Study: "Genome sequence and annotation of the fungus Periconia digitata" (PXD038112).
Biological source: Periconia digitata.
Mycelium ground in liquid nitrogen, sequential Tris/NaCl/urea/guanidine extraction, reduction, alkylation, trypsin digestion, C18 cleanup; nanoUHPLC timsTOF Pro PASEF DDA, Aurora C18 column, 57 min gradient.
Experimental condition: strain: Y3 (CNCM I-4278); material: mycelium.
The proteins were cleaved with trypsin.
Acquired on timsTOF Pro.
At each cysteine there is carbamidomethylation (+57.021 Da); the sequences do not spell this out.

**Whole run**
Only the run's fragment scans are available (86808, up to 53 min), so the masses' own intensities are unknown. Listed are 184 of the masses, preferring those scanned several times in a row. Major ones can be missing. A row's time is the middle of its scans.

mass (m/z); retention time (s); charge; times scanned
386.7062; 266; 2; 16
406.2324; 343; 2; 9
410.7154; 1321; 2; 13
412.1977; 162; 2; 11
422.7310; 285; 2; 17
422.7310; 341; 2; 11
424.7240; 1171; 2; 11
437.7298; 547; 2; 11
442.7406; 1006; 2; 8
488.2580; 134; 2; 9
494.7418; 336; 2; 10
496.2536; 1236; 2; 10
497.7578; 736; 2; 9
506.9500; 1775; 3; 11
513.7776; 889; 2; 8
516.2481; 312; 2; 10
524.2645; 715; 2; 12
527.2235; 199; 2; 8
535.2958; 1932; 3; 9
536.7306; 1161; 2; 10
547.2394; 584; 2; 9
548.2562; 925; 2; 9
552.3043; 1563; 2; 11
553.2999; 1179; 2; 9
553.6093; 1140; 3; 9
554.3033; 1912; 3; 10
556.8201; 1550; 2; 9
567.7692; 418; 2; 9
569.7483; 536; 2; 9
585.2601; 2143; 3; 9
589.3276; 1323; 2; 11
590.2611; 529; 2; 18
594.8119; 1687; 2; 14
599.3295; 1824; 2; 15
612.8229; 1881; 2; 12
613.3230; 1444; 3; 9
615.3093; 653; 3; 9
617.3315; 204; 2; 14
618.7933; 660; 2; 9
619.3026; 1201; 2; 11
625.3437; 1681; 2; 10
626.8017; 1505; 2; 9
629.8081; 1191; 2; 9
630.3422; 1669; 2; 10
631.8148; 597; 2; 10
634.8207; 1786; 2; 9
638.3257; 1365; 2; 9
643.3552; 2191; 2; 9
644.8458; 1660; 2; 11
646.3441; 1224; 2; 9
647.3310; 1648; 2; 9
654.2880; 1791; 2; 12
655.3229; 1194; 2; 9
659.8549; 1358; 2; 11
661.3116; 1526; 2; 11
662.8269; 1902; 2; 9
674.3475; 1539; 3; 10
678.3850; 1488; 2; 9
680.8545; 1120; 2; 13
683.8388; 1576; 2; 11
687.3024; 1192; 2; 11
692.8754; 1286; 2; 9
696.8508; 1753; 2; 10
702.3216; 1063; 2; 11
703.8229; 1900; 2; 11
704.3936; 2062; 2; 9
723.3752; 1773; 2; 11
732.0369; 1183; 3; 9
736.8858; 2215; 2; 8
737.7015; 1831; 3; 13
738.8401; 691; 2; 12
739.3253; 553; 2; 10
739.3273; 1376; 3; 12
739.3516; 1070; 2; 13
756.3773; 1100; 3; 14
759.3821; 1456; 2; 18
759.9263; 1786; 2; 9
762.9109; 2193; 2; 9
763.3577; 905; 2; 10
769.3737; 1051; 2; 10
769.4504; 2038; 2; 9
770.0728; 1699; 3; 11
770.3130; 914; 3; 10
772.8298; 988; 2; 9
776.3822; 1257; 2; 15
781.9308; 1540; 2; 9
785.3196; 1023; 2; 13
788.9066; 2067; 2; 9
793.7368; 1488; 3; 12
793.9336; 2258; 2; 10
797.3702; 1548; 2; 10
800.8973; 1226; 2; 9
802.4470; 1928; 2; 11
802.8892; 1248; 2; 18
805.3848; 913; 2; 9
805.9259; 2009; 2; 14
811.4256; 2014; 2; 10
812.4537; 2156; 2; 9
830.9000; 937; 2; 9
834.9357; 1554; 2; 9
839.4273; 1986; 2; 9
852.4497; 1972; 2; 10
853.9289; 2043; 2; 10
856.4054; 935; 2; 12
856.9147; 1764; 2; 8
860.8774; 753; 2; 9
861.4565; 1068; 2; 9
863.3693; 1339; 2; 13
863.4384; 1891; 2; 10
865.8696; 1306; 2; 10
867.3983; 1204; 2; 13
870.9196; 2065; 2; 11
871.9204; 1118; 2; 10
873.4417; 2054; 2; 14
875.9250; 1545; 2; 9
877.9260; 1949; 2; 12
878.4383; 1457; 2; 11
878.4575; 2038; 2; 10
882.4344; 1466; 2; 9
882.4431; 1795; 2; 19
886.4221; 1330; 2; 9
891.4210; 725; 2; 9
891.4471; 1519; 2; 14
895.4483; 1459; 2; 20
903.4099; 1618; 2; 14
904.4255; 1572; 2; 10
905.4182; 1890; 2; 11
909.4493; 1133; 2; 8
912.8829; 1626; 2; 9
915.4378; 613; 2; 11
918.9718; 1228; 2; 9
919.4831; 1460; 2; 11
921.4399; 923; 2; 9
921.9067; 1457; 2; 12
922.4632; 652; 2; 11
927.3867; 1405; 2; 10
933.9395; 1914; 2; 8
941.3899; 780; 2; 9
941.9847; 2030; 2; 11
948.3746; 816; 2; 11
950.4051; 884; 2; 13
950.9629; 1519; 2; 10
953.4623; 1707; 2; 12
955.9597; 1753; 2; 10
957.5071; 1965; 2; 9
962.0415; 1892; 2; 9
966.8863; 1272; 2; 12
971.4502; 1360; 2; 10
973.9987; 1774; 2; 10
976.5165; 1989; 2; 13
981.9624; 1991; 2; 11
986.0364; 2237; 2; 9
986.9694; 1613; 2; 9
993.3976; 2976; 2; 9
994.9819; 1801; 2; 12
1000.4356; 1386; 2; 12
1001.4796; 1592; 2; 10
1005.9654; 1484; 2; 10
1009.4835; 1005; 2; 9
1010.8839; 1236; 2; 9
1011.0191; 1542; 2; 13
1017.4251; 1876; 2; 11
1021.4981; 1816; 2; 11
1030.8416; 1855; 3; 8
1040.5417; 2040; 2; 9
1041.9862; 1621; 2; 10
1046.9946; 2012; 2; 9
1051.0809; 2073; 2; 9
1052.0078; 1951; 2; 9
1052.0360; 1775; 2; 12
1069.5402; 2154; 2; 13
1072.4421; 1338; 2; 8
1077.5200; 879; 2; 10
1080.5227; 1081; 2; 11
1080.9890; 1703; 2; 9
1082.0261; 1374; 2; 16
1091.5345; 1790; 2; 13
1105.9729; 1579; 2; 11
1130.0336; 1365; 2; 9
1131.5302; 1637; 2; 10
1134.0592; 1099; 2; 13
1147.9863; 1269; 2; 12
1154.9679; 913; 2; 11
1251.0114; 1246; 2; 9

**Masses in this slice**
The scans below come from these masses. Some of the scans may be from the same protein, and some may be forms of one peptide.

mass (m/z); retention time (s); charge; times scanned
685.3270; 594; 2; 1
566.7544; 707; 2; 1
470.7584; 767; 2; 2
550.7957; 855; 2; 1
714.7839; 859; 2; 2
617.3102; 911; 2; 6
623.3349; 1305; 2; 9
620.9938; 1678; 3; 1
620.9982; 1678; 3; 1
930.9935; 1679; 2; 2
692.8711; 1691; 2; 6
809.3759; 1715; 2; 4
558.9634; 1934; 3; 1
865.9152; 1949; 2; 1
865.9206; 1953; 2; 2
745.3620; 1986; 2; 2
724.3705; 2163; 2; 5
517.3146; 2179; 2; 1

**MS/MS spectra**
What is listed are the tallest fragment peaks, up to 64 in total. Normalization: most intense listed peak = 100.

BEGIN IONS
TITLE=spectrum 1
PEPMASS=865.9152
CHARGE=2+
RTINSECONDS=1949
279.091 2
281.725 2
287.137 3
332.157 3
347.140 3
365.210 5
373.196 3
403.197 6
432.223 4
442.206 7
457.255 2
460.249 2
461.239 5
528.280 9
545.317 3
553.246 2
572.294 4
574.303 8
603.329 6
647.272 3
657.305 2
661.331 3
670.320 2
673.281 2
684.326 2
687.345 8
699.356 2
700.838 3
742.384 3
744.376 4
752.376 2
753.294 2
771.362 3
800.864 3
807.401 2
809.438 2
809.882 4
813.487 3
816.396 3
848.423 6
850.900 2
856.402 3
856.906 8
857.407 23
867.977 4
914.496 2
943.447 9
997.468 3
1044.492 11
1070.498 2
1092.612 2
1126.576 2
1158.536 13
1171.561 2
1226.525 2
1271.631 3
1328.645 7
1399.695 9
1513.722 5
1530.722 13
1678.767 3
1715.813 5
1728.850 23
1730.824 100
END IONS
Annotation: 528.280 [y4], 742.384 [y6], 943.447 [y8], 1044.492 [y9], 1158.536 [y10], 1271.631 [y11], 1328.645 [y12], 1399.695 [y13], 1530.722 [y14], 403.197 [b4], 687.345 [b7], 1513.722 [b14], 800.864 [y15-NH3 2+], 442.206 [b5-H2O], 670.320 [b7-NH3], 771.362 [b8-NH3], 856.906 [precursor-H2O 2+], 857.407 [precursor-NH3 2+], 347.140 [int SMAG]
What it could be:
  ISMAGLNTSNVDYFAK: secure

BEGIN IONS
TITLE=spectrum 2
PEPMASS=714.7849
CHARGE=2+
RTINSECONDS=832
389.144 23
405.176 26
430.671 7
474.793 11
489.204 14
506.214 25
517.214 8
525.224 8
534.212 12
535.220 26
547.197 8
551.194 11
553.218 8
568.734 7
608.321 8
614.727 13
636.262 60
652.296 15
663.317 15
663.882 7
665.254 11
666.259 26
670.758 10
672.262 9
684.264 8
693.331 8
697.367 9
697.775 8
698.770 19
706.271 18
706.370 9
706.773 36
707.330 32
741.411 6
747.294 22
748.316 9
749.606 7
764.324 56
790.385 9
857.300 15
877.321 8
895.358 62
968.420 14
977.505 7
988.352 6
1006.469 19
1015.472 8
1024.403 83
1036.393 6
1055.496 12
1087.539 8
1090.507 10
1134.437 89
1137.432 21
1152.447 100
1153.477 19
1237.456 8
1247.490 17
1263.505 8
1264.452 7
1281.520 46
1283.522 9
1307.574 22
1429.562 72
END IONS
Annotation: 636.262 [y5], 764.324 [y6], 895.358 [y7], 1024.403 [y8], 1152.447 [y9], 1281.520 [y10], 405.176 [b3], 534.212 [b4], 665.254 [b5], 1036.393 [b8], 489.204 [y4-H2O], 747.294 [y6-NH3], 1134.437 [y9-H2O], 1263.505 [y10-H2O], 1264.452 [b10-H2O], 706.271 [precursor-NH3 2+], 389.144 [int QEM]
What it could be:
  FEQEMQENDMK: secure

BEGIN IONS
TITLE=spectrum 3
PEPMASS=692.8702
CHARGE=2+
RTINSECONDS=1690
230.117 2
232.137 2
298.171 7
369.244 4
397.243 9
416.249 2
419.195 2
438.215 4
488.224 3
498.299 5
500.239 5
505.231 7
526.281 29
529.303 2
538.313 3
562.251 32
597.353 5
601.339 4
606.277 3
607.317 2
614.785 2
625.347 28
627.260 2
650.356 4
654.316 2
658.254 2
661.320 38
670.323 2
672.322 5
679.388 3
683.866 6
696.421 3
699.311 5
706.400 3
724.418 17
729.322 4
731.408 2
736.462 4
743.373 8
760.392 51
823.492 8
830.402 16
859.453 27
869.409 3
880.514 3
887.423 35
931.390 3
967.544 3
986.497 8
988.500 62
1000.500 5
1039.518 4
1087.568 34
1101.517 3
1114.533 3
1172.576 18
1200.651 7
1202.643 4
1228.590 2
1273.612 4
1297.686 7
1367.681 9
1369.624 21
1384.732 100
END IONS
Annotation: 505.231 [y5], 562.251 [y6], 661.320 [y7], 760.392 [y8], 859.453 [y9], 988.500 [y10], 1087.568 [y11], 1200.651 [y12], 1297.686 [y13], 298.171 [b3], 397.243 [b4], 526.281 [b5], 625.347 [b6], 724.418 [b7], 823.492 [b8], 880.514 [b9], 967.544 [b10], 743.373 [y8-NH3], 706.400 [b7-H2O], 369.244 [a4], 597.353 [a6], 696.421 [a7], 683.866 [precursor-H2O 2+], 1384.732 [precursor]
What it could be:
  SPIVEVVVGSGDAR: secure

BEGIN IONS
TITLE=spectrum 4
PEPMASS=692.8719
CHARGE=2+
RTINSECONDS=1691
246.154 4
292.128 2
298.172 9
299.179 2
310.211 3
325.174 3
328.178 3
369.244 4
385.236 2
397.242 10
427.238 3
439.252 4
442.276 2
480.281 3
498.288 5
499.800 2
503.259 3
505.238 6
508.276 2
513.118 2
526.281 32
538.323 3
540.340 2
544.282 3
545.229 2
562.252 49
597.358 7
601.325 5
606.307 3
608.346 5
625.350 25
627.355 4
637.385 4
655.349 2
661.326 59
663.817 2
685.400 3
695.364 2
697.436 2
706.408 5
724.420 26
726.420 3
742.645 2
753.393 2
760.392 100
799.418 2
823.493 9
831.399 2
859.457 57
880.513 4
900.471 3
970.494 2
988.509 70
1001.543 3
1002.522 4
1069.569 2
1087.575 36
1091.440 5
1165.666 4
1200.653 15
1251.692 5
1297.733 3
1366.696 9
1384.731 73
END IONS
The same precursor as scan 3 and at about the same time. The peaks in common include scan 3's y5, y6, y7, y8, y9, y10, y11 and y12.
Annotation: 246.154 [y2], 505.238 [y5], 562.252 [y6], 661.326 [y7], 760.392 [y8], 859.457 [y9], 988.509 [y10], 1087.575 [y11], 544.282 [y11 2+], 1200.653 [y12], 1297.733 [y13], 298.172 [b3], 397.242 [b4], 526.281 [b5], 625.350 [b6], 724.420 [b7], 823.493 [b8], 880.513 [b9], 545.229 [y6-NH3], 970.494 [y10-H2O], 1069.569 [y11-H2O], 508.276 [b5-H2O], 706.408 [b7-H2O], 498.288 [a5], 597.358 [a6], 1384.731 [precursor], 310.211 [int PIV], 439.252 [int PIVE], 538.323 [int PIVEV], 637.385 [int PIVEVV]
What it could be:
  SPIVEVVVGSGDAR: secure

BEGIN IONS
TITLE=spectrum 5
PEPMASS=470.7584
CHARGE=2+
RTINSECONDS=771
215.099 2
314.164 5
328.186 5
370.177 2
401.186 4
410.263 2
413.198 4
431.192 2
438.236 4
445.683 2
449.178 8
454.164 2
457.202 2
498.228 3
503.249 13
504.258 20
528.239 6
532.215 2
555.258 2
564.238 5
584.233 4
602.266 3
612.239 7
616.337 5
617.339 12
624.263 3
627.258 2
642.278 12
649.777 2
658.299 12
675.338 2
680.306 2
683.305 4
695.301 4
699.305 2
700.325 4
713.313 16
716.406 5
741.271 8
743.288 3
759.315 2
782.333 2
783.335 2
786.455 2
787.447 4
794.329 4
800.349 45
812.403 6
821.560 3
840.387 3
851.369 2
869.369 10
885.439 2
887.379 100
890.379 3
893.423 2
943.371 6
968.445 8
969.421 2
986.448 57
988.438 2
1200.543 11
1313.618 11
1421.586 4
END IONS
Annotation: 503.249 [y5], 616.337 [y6], 786.455 [y8]
What it could be:
  GPAVIPGSSR: probable
Probably co-isolated: VIDVVSSANDHEK (3+), giving 328.186 [b3], 528.239 [y4], 800.349 [y7], 887.379 [y8], 986.448 [y9], 1200.543 [y11]

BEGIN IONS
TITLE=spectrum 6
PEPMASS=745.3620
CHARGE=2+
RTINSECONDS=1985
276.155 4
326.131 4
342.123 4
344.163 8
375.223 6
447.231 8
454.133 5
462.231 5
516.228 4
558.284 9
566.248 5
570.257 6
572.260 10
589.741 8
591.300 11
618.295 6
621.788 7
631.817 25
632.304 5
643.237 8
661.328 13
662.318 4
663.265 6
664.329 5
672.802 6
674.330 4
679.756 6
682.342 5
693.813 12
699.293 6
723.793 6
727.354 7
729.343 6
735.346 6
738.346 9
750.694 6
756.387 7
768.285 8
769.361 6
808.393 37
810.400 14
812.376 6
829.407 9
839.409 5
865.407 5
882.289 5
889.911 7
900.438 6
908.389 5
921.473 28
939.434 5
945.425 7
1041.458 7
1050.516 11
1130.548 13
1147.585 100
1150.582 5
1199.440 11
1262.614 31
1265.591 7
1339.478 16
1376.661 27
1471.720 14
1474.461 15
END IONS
Annotation: 276.155 [y2], 462.231 [y3], 661.328 [y5], 808.393 [y6], 921.473 [y7], 1050.516 [y8], 1147.585 [y9], 1262.614 [y10], 631.817 [y10 2+], 1376.661 [y11], 682.342 [b6], 829.407 [b7], 900.438 [b8], 1130.548 [y9-NH3], 326.131 [b3-NH3], 664.329 [b6-H2O], 812.376 [b7-NH3]
What it could be:
  LNDPELFAQWEK: secure

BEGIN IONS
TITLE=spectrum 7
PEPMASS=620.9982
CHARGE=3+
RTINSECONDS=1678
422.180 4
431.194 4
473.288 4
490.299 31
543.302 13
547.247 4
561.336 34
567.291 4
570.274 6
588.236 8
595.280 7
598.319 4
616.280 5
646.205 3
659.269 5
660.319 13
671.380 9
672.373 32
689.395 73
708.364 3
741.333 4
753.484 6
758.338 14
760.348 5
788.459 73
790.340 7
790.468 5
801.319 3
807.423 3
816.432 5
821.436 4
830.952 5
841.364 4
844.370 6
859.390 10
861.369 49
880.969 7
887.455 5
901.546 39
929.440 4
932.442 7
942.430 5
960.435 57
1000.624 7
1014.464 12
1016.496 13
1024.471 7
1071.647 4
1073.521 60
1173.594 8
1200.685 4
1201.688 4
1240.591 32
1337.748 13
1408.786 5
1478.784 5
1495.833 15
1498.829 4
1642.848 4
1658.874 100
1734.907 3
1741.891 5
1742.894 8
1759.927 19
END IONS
Annotation: 490.299 [y4], 561.336 [y5], 689.395 [y6], 788.459 [y7], 901.546 [y8], 1071.647 [y10], 1200.685 [y11], 1337.748 [y12], 1408.786 [y13], 1658.874 [y15], 1759.927 [y16], 790.340 [b7], 861.369 [b8], 960.435 [b9], 1073.521 [b10], 672.373 [y6-NH3], 1478.784 [y14-NH3], 821.436 [y15-NH3 2+], 1742.894 [y16-NH3], 422.180 [b8-H2O 2+], 942.430 [b9-H2O], 932.442 [a9], 1201.688 [y11 M+1]
What it could be:
  TTYSAHEAVLVQAPVFK: secure

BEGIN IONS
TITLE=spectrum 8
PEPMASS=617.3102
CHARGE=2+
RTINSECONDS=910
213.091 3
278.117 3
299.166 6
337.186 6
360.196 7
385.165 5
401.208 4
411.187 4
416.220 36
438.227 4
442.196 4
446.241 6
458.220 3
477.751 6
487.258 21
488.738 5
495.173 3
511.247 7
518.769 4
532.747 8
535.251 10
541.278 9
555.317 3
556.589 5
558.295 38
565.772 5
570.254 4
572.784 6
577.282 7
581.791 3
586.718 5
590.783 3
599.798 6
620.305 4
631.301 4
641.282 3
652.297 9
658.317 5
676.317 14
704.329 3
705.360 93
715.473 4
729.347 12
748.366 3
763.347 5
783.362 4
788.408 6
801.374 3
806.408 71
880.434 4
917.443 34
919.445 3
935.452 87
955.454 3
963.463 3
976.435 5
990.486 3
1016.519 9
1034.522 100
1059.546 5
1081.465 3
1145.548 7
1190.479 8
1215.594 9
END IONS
Annotation: 416.220 [y4], 487.258 [y5], 558.295 [y6], 705.360 [y7], 806.408 [y8], 935.452 [y9], 1034.522 [y10], 581.791 [y11 2+], 299.166 [b3], 676.317 [b6], 788.408 [y8-H2O], 917.443 [y9-H2O], 1016.519 [y10-H2O], 1145.548 [y11-NH3], 572.784 [y11-H2O 2+], 411.187 [b4-NH3], 511.247 [b5-H2O], 658.317 [b6-H2O], 729.347 [b7-H2O], 801.374 [b8-NH3], 458.220 [int QVET]
What it could be:
  AQVETFAAGSPR: secure

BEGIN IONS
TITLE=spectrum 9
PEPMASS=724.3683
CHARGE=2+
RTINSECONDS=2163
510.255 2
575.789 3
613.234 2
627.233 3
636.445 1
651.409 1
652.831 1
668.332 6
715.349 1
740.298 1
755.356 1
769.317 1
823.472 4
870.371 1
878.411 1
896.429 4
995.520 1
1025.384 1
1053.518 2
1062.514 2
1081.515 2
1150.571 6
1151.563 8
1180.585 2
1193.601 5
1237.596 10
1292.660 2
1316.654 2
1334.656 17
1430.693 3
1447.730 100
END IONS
Annotation: 823.472 [y8], 1053.518 [y10], 1150.571 [y11], 575.789 [y11 2+], 1237.596 [y12], 1334.656 [y13], 510.255 [b5], 1193.601 [b12], 1292.660 [b13], 1316.654 [y13-H2O], 1062.514 [b11-H2O], 1447.730 [precursor]
What it could be:
  LPSPDDDGLGLLVH: secure

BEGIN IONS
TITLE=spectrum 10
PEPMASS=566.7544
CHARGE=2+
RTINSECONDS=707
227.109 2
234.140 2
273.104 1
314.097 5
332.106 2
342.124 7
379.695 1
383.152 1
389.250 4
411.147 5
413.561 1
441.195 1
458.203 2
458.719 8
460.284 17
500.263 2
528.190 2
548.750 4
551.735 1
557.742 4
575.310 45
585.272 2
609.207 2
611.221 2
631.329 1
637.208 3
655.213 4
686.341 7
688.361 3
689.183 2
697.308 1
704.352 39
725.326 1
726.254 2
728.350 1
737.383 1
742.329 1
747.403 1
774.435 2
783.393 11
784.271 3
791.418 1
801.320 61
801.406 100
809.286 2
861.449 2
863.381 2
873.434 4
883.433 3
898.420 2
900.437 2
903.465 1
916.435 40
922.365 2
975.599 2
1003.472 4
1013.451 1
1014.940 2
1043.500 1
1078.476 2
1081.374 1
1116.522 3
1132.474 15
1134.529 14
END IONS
Annotation: 389.250 [y3], 460.284 [y4], 575.310 [y5], 704.352 [y6], 801.406 [y7], 916.435 [y8], 458.719 [y8 2+], 1003.472 [y9], 332.106 [b3], 686.341 [y6-H2O], 783.393 [y7-H2O], 898.420 [y8-H2O], 314.097 [b3-H2O], 411.147 [b4-H2O], 655.213 [b6-H2O], 726.254 [b7-H2O]
What it could be:
  ESDPEDATIR: secure

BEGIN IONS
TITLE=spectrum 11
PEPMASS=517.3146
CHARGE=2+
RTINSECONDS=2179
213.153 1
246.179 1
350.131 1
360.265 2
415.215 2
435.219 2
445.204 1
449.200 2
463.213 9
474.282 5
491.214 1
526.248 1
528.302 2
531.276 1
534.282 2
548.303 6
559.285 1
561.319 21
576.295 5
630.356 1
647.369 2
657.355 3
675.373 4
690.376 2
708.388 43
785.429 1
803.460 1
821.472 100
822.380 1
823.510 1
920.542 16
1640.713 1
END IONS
Annotation: 246.179 [y2], 474.282 [y4], 561.319 [y5], 708.388 [y6], 821.472 [y7], 920.542 [y8], 675.373 [b6], 690.376 [y6-H2O], 803.460 [y7-H2O], 657.355 [b6-H2O], 647.369 [a6], 350.131 [int FSD], 415.215 [int SDLV], 463.213 [int LFSD]
What it could be:
  LVLFSDLVK: secure

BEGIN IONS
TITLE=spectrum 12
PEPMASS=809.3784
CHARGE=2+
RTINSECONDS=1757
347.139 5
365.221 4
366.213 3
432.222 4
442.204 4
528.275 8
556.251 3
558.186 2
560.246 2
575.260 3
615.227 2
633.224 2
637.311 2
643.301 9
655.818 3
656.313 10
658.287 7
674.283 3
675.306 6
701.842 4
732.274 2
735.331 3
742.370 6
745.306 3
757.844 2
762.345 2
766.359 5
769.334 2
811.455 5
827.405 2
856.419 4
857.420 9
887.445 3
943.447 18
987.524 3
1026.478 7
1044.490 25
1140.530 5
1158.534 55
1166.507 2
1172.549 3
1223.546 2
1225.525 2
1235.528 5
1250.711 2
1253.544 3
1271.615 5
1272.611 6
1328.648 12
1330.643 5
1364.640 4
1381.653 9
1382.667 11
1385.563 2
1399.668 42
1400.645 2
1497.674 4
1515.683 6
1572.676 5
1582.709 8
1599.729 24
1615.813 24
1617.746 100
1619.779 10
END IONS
Relative to scan 1, the neutral mass is about 113.07 Da lighter. Shared peaks include that scan's y4, y6, y8, y9, y10, y11, y12 and y13.
Annotation: 365.221 [y3], 528.275 [y4], 643.301 [y5], 742.370 [y6], 856.419 [y7], 943.447 [y8], 1044.490 [y9], 1158.534 [y10], 1271.615 [y11], 1328.648 [y12], 1399.668 [y13], 347.139 [b4], 675.306 [b7], 762.345 [b8], 1253.544 [b12], 1026.478 [y9-H2O], 1140.530 [y10-H2O], 655.818 [y12-H2O 2+], 656.313 [y12-NH3 2+], 1381.653 [y13-H2O], 1382.667 [y13-NH3], 442.204 [b5-H2O], 556.251 [b6-H2O], 658.287 [b7-NH3], 745.306 [b8-NH3], 1235.528 [b12-H2O], 1617.746 [precursor], 1272.611 [y11 M+1]
What it could be:
  SMAGLNTSNVDYFAK: secure

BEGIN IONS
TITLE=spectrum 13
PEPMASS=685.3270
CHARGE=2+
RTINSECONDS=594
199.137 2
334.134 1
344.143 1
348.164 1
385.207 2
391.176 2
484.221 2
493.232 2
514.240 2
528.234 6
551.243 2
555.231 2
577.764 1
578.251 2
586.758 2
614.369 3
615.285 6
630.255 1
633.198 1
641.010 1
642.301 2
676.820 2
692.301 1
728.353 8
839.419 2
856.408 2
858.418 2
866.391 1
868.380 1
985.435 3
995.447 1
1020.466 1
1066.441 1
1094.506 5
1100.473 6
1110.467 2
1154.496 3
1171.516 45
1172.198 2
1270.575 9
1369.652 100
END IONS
Annotation: 391.176 [y3], 528.234 [y4], 615.285 [y5], 728.353 [y6], 856.408 [y7], 985.435 [y8], 493.232 [y8 2+], 1100.473 [y9], 1171.516 [y10], 1270.575 [y11], 385.207 [b4], 514.240 [b5], 642.301 [b6], 1094.506 [b10], 484.221 [y8-H2O 2+], 1154.496 [y10-NH3], 676.820 [precursor-NH3 2+], 1369.652 [precursor]
What it could be:
  VVADEQLSHDEK: secure

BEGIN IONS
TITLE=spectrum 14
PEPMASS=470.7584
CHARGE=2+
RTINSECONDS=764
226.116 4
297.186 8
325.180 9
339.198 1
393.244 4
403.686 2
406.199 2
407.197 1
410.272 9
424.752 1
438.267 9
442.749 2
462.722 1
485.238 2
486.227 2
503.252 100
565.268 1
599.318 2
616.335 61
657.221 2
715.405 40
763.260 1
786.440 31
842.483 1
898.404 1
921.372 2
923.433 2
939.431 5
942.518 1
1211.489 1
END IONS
The same precursor as scan 5 and at about the same time. The peaks in common include that scan's y5, y6 and y8.
Annotation: 406.199 [y4], 503.252 [y5], 616.335 [y6], 715.405 [y7], 786.440 [y8], 226.116 [b3], 325.180 [b4], 438.267 [b5], 485.238 [y5-H2O], 486.227 [y5-NH3], 410.272 [a5]
What it could be:
  GPAVIPGSSR: secure

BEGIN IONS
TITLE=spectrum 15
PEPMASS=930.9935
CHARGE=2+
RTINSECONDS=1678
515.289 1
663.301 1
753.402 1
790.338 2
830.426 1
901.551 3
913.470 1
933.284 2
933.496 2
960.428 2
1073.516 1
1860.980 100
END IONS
Same neutral mass as scan 7, at another charge and at about the same time. Shared peaks include that scan's b7, b9, b10 and y8.
Annotation: 901.551 [y8], 790.338 [b7], 960.428 [b9], 1073.516 [b10], 1860.980 [precursor]
What it could be:
  TTYSAHEAVLVQAPVFK: uncertain

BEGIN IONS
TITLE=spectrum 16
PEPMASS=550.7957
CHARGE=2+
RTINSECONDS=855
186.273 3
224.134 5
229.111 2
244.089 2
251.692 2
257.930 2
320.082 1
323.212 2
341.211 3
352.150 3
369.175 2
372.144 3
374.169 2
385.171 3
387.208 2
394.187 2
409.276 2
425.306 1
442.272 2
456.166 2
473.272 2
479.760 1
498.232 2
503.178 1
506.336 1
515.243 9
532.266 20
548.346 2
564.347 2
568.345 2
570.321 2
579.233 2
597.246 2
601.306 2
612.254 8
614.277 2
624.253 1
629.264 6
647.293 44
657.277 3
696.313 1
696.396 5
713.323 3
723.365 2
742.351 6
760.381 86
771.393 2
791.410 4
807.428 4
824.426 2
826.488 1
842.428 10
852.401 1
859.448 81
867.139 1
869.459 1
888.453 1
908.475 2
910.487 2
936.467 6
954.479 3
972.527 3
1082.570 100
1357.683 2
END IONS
Annotation: 532.266 [y4], 647.293 [y5], 760.381 [y6], 859.448 [y7], 972.527 [y8], 341.211 [b3], 954.479 [b8], 515.243 [y4-NH3], 224.134 [b2-H2O], 807.428 [b7-H2O], 936.467 [b8-H2O], 244.089 [int DQ]
What it could be:
  QLVLDQQEK: secure

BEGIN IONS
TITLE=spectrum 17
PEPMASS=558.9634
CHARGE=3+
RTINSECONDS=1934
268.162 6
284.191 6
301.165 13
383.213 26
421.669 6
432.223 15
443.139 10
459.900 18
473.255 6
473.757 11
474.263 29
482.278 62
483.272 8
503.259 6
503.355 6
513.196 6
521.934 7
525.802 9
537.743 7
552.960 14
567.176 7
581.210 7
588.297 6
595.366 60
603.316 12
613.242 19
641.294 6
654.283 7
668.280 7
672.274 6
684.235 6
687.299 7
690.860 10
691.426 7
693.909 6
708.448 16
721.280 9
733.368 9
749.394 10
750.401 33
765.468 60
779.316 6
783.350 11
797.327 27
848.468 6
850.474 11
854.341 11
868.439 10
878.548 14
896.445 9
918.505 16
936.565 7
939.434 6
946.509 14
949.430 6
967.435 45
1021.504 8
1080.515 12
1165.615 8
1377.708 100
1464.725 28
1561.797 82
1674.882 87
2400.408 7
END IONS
Compared with scan 9, this peptide measures about 227.15 Da heavier. Shifted by that mass: that scan's y11 to 1377.708 (y13 here), y12 to 1464.725 (y14 here), y13 to 1561.797 (y15 here).
Annotation: 383.213 [y3], 482.278 [y4], 595.366 [y5], 708.448 [y6], 765.468 [y7], 878.548 [y8], 525.802 [y10 2+], 1165.615 [y11], 1377.708 [y13], 1464.725 [y14], 1561.797 [y15], 797.327 [b8], 967.435 [b10], 1080.515 [b11], 691.426 [y6-NH3], 779.316 [b8-H2O], 949.430 [b10-H2O], 939.434 [a10], 552.960 [precursor-H2O 3+], 1674.882 [precursor], 443.139 [int PDDD], 613.242 [int PDDDGL]
What it could be:
  LPSPDDDGLGLLVHAR: secure

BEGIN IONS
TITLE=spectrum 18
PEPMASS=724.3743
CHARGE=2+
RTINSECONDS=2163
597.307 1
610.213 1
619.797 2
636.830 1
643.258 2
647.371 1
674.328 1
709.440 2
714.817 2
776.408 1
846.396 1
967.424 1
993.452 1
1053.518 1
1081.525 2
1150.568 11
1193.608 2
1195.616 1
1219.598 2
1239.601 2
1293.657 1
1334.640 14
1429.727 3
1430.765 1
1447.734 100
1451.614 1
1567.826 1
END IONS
The same precursor as scan 9 and at about the same time. Recurring here: that scan's b12, y10, y11 and y13.
Annotation: 1053.518 [y10], 1150.568 [y11], 1334.640 [y13], 967.424 [b10], 1193.608 [b12], 1219.598 [y12-H2O], 1447.734 [precursor]
What it could be:
  LPSPDDDGLGLLVH: probable

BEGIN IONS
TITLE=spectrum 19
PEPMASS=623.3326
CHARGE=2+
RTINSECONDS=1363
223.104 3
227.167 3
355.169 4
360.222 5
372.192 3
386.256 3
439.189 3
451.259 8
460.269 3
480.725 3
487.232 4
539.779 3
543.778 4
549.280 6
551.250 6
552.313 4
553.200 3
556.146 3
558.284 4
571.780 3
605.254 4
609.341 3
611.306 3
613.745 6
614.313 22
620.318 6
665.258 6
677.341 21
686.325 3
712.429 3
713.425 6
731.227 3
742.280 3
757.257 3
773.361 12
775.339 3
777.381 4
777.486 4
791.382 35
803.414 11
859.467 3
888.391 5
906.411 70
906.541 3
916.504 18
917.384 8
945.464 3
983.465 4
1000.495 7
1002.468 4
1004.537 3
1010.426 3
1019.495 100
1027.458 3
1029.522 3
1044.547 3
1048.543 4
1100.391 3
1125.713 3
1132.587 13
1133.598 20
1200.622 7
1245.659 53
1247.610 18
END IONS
Annotation: 549.280 [y5], 620.318 [y6], 677.341 [y7], 791.382 [y8], 906.411 [y9], 1019.495 [y10], 1132.587 [y11], 1000.495 [b10], 773.361 [y8-H2O], 888.391 [y9-H2O], 1002.468 [y10-NH3], 558.284 [y11-NH3 2+], 983.465 [b10-NH3], 1245.659 [precursor]
What it could be:
  LLLDNGASTDVK: secure

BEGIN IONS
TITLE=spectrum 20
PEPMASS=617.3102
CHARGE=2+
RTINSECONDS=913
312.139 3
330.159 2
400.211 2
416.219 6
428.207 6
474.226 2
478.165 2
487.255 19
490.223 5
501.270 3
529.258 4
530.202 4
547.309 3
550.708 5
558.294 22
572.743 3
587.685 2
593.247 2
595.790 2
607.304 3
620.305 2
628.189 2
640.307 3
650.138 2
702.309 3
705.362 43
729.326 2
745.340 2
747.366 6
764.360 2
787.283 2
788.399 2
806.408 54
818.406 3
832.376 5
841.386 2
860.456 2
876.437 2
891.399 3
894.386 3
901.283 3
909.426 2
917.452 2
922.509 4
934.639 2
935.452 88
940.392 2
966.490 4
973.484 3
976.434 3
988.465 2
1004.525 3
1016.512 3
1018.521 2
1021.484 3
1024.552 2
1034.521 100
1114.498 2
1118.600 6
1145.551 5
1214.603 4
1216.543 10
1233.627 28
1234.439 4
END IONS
Same precursor as scan 8 and at about the same time. Recurring here: that scan's y4, y5, y6, y7, y8, y9 and y10.
Annotation: 416.219 [y4], 487.255 [y5], 558.294 [y6], 705.362 [y7], 806.408 [y8], 935.452 [y9], 1034.521 [y10], 428.207 [b4], 529.258 [b5], 747.366 [b7], 818.406 [b8], 788.399 [y8-H2O], 917.452 [y9-H2O], 1016.512 [y10-H2O], 1145.551 [y11-NH3]
What it could be:
  AQVETFAAGSPR: secure

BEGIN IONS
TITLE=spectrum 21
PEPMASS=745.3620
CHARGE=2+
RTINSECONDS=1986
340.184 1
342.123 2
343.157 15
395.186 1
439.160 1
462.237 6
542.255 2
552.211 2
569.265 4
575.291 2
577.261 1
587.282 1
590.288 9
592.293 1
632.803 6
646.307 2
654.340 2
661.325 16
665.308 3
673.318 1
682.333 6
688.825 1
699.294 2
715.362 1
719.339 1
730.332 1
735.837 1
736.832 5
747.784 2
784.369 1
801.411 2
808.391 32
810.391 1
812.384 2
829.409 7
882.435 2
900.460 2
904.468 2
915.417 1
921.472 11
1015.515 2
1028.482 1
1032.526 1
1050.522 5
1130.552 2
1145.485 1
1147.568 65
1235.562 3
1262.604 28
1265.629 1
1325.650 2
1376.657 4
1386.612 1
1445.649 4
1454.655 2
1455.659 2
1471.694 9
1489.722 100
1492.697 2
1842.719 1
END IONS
Same precursor as scan 6 and at about the same time. Recurring here: that scan's y3, y5, y6, y7, y8, y9, y10 and y11.
Annotation: 462.237 [y3], 590.288 [y4], 661.325 [y5], 808.391 [y6], 921.472 [y7], 1050.522 [y8], 1147.568 [y9], 1262.604 [y10], 1376.657 [y11], 688.825 [y11 2+], 343.157 [b3], 569.265 [b5], 682.333 [b6], 829.409 [b7], 900.460 [b8], 904.468 [y7-NH3], 1032.526 [y8-H2O], 1130.552 [y9-NH3], 665.308 [b6-NH3], 812.384 [b7-NH3], 882.435 [b8-H2O], 654.340 [a6], 801.411 [a7], 1489.722 [precursor], 340.184 [int PEL]
What it could be:
  LNDPELFAQWEK: secure

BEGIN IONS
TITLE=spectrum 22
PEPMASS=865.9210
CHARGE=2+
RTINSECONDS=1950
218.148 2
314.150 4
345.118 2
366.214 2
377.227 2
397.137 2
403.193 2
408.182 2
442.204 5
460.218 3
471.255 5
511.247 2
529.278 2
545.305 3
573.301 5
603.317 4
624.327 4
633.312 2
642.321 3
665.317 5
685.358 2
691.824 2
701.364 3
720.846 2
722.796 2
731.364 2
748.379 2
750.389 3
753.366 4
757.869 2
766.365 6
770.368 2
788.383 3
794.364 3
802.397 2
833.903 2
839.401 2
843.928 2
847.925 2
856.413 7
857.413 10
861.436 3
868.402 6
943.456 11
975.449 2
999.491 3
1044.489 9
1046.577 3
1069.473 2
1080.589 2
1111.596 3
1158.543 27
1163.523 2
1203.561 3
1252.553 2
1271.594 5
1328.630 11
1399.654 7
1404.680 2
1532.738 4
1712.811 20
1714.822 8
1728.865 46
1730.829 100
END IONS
The same precursor as scan 1 and at about the same time. Recurring here: scan 1's b4, y8, y9, y10 and y12.
Annotation: 218.148 [y2], 856.413 [y7], 943.456 [y8], 1044.489 [y9], 1158.543 [y10], 1271.594 [y11], 1328.630 [y12], 1399.654 [y13], 403.193 [b4], 460.218 [b5], 573.301 [b6], 788.383 [b8], 1203.561 [b12], 511.247 [y4-NH3], 839.401 [y7-NH3], 691.824 [y13-NH3 2+], 314.150 [b3-H2O], 442.204 [b5-H2O], 770.368 [b8-H2O], 545.305 [a6], 857.413 [precursor-NH3 2+], 1730.829 [precursor]
What it could be:
  ISMAGLNTSNVDYFAK: secure

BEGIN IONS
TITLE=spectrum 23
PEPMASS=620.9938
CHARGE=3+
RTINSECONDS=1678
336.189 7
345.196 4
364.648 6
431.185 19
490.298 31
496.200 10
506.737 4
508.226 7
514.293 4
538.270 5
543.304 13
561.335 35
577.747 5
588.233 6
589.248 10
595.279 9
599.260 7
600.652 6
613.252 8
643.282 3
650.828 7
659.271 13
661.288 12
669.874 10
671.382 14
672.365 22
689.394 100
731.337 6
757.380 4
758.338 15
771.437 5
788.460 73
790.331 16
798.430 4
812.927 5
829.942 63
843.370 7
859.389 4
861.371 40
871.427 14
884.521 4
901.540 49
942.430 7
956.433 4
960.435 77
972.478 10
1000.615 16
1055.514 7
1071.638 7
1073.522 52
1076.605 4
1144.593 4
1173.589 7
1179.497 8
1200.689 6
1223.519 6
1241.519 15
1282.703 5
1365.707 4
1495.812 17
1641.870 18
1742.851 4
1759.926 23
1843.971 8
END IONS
Same precursor as scan 7 and at about the same time. The peaks in common include scan 7's y4, y5, y6, y7, y8, y10, y11 and y16.
Annotation: 490.298 [y4], 561.335 [y5], 689.394 [y6], 345.196 [y6 2+], 788.460 [y7], 901.540 [y8], 1000.615 [y9], 1071.638 [y10], 1200.689 [y11], 1495.812 [y14], 829.942 [y15 2+], 1759.926 [y16], 661.288 [b6], 790.331 [b7], 861.371 [b8], 431.185 [b8 2+], 960.435 [b9], 1073.522 [b10], 650.828 [b12 2+], 672.365 [y6-NH3], 771.437 [y7-NH3], 884.521 [y8-NH3], 643.282 [b6-H2O], 942.430 [b9-H2O], 1055.514 [b10-H2O]
What it could be:
  TTYSAHEAVLVQAPVFK: secure

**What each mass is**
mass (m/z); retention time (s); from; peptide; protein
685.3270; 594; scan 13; VVADEQLSHDEK; Dilute domain-containing protein (A0A9W4UF61)
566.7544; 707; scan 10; ESDPEDATIR; BTB domain-containing protein (A0A9W4UJ93)
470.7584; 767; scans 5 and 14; GPAVIPGSSR; BTB domain-containing protein (A0A9W4UJ93)
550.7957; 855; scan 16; QLVLDQQEK; BTB domain-containing protein (A0A9W4UJ93)
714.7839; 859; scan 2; FEQEMQENDMK; Dilute domain-containing protein (A0A9W4UF61)
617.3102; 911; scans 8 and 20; AQVETFAAGSPR; BTB domain-containing protein (A0A9W4UJ93)
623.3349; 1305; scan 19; LLLDNGASTDVK; Dilute domain-containing protein (A0A9W4UF61)
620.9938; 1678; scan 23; TTYSAHEAVLVQAPVFK; BTB domain-containing protein (A0A9W4UJ93)
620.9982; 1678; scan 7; TTYSAHEAVLVQAPVFK; BTB domain-containing protein (A0A9W4UJ93)
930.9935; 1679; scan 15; TTYSAHEAVLVQAPVFK (uncertain); BTB domain-containing protein (A0A9W4UJ93), if the peptide is right
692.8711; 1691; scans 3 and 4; SPIVEVVVGSGDAR; BTB domain-containing protein (A0A9W4UJ93)
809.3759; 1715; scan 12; SMAGLNTSNVDYFAK; Aspartate aminotransferase (A0A9W4XXC9)
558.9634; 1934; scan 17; LPSPDDDGLGLLVHAR; BTB domain-containing protein (A0A9W4UJ93)
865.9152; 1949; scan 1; ISMAGLNTSNVDYFAK; Aspartate aminotransferase (A0A9W4XXC9)
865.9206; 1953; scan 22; ISMAGLNTSNVDYFAK; Aspartate aminotransferase (A0A9W4XXC9)
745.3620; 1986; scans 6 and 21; LNDPELFAQWEK; Aspartate aminotransferase (A0A9W4XXC9)
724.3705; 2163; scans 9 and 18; LPSPDDDGLGLLVH; BTB domain-containing protein (A0A9W4UJ93)
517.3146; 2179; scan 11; LVLFSDLVK; BTB domain-containing protein (A0A9W4UJ93)

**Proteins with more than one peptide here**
- Scans 1, 6, 12, 21 and 22: 3 peptides of Aspartate aminotransferase (PDIGIT_LOCUS10634, A0A9W4XXC9). These scans cover residues 348-359 and 425-440 of its 449 residues.
- Scans 2, 13 and 19: 3 peptides of Dilute domain-containing protein (PDIGIT_LOCUS8148, A0A9W4UF61). These scans cover residues 112-123, 215-226 and 274-284 of its 812 residues.
- Scans 3, 4, 5, 7, 8, 9, 10, 11, 14, 16, 17, 18, 20 and 23: 9 peptides of BTB domain-containing protein (PDIGIT_LOCUS10310, A0A9W4UJ93). These scans cover residues 46-97, 140-155, 196-205, 243-251 and 267-276 of its 284 residues. Scan 15 may belong here too.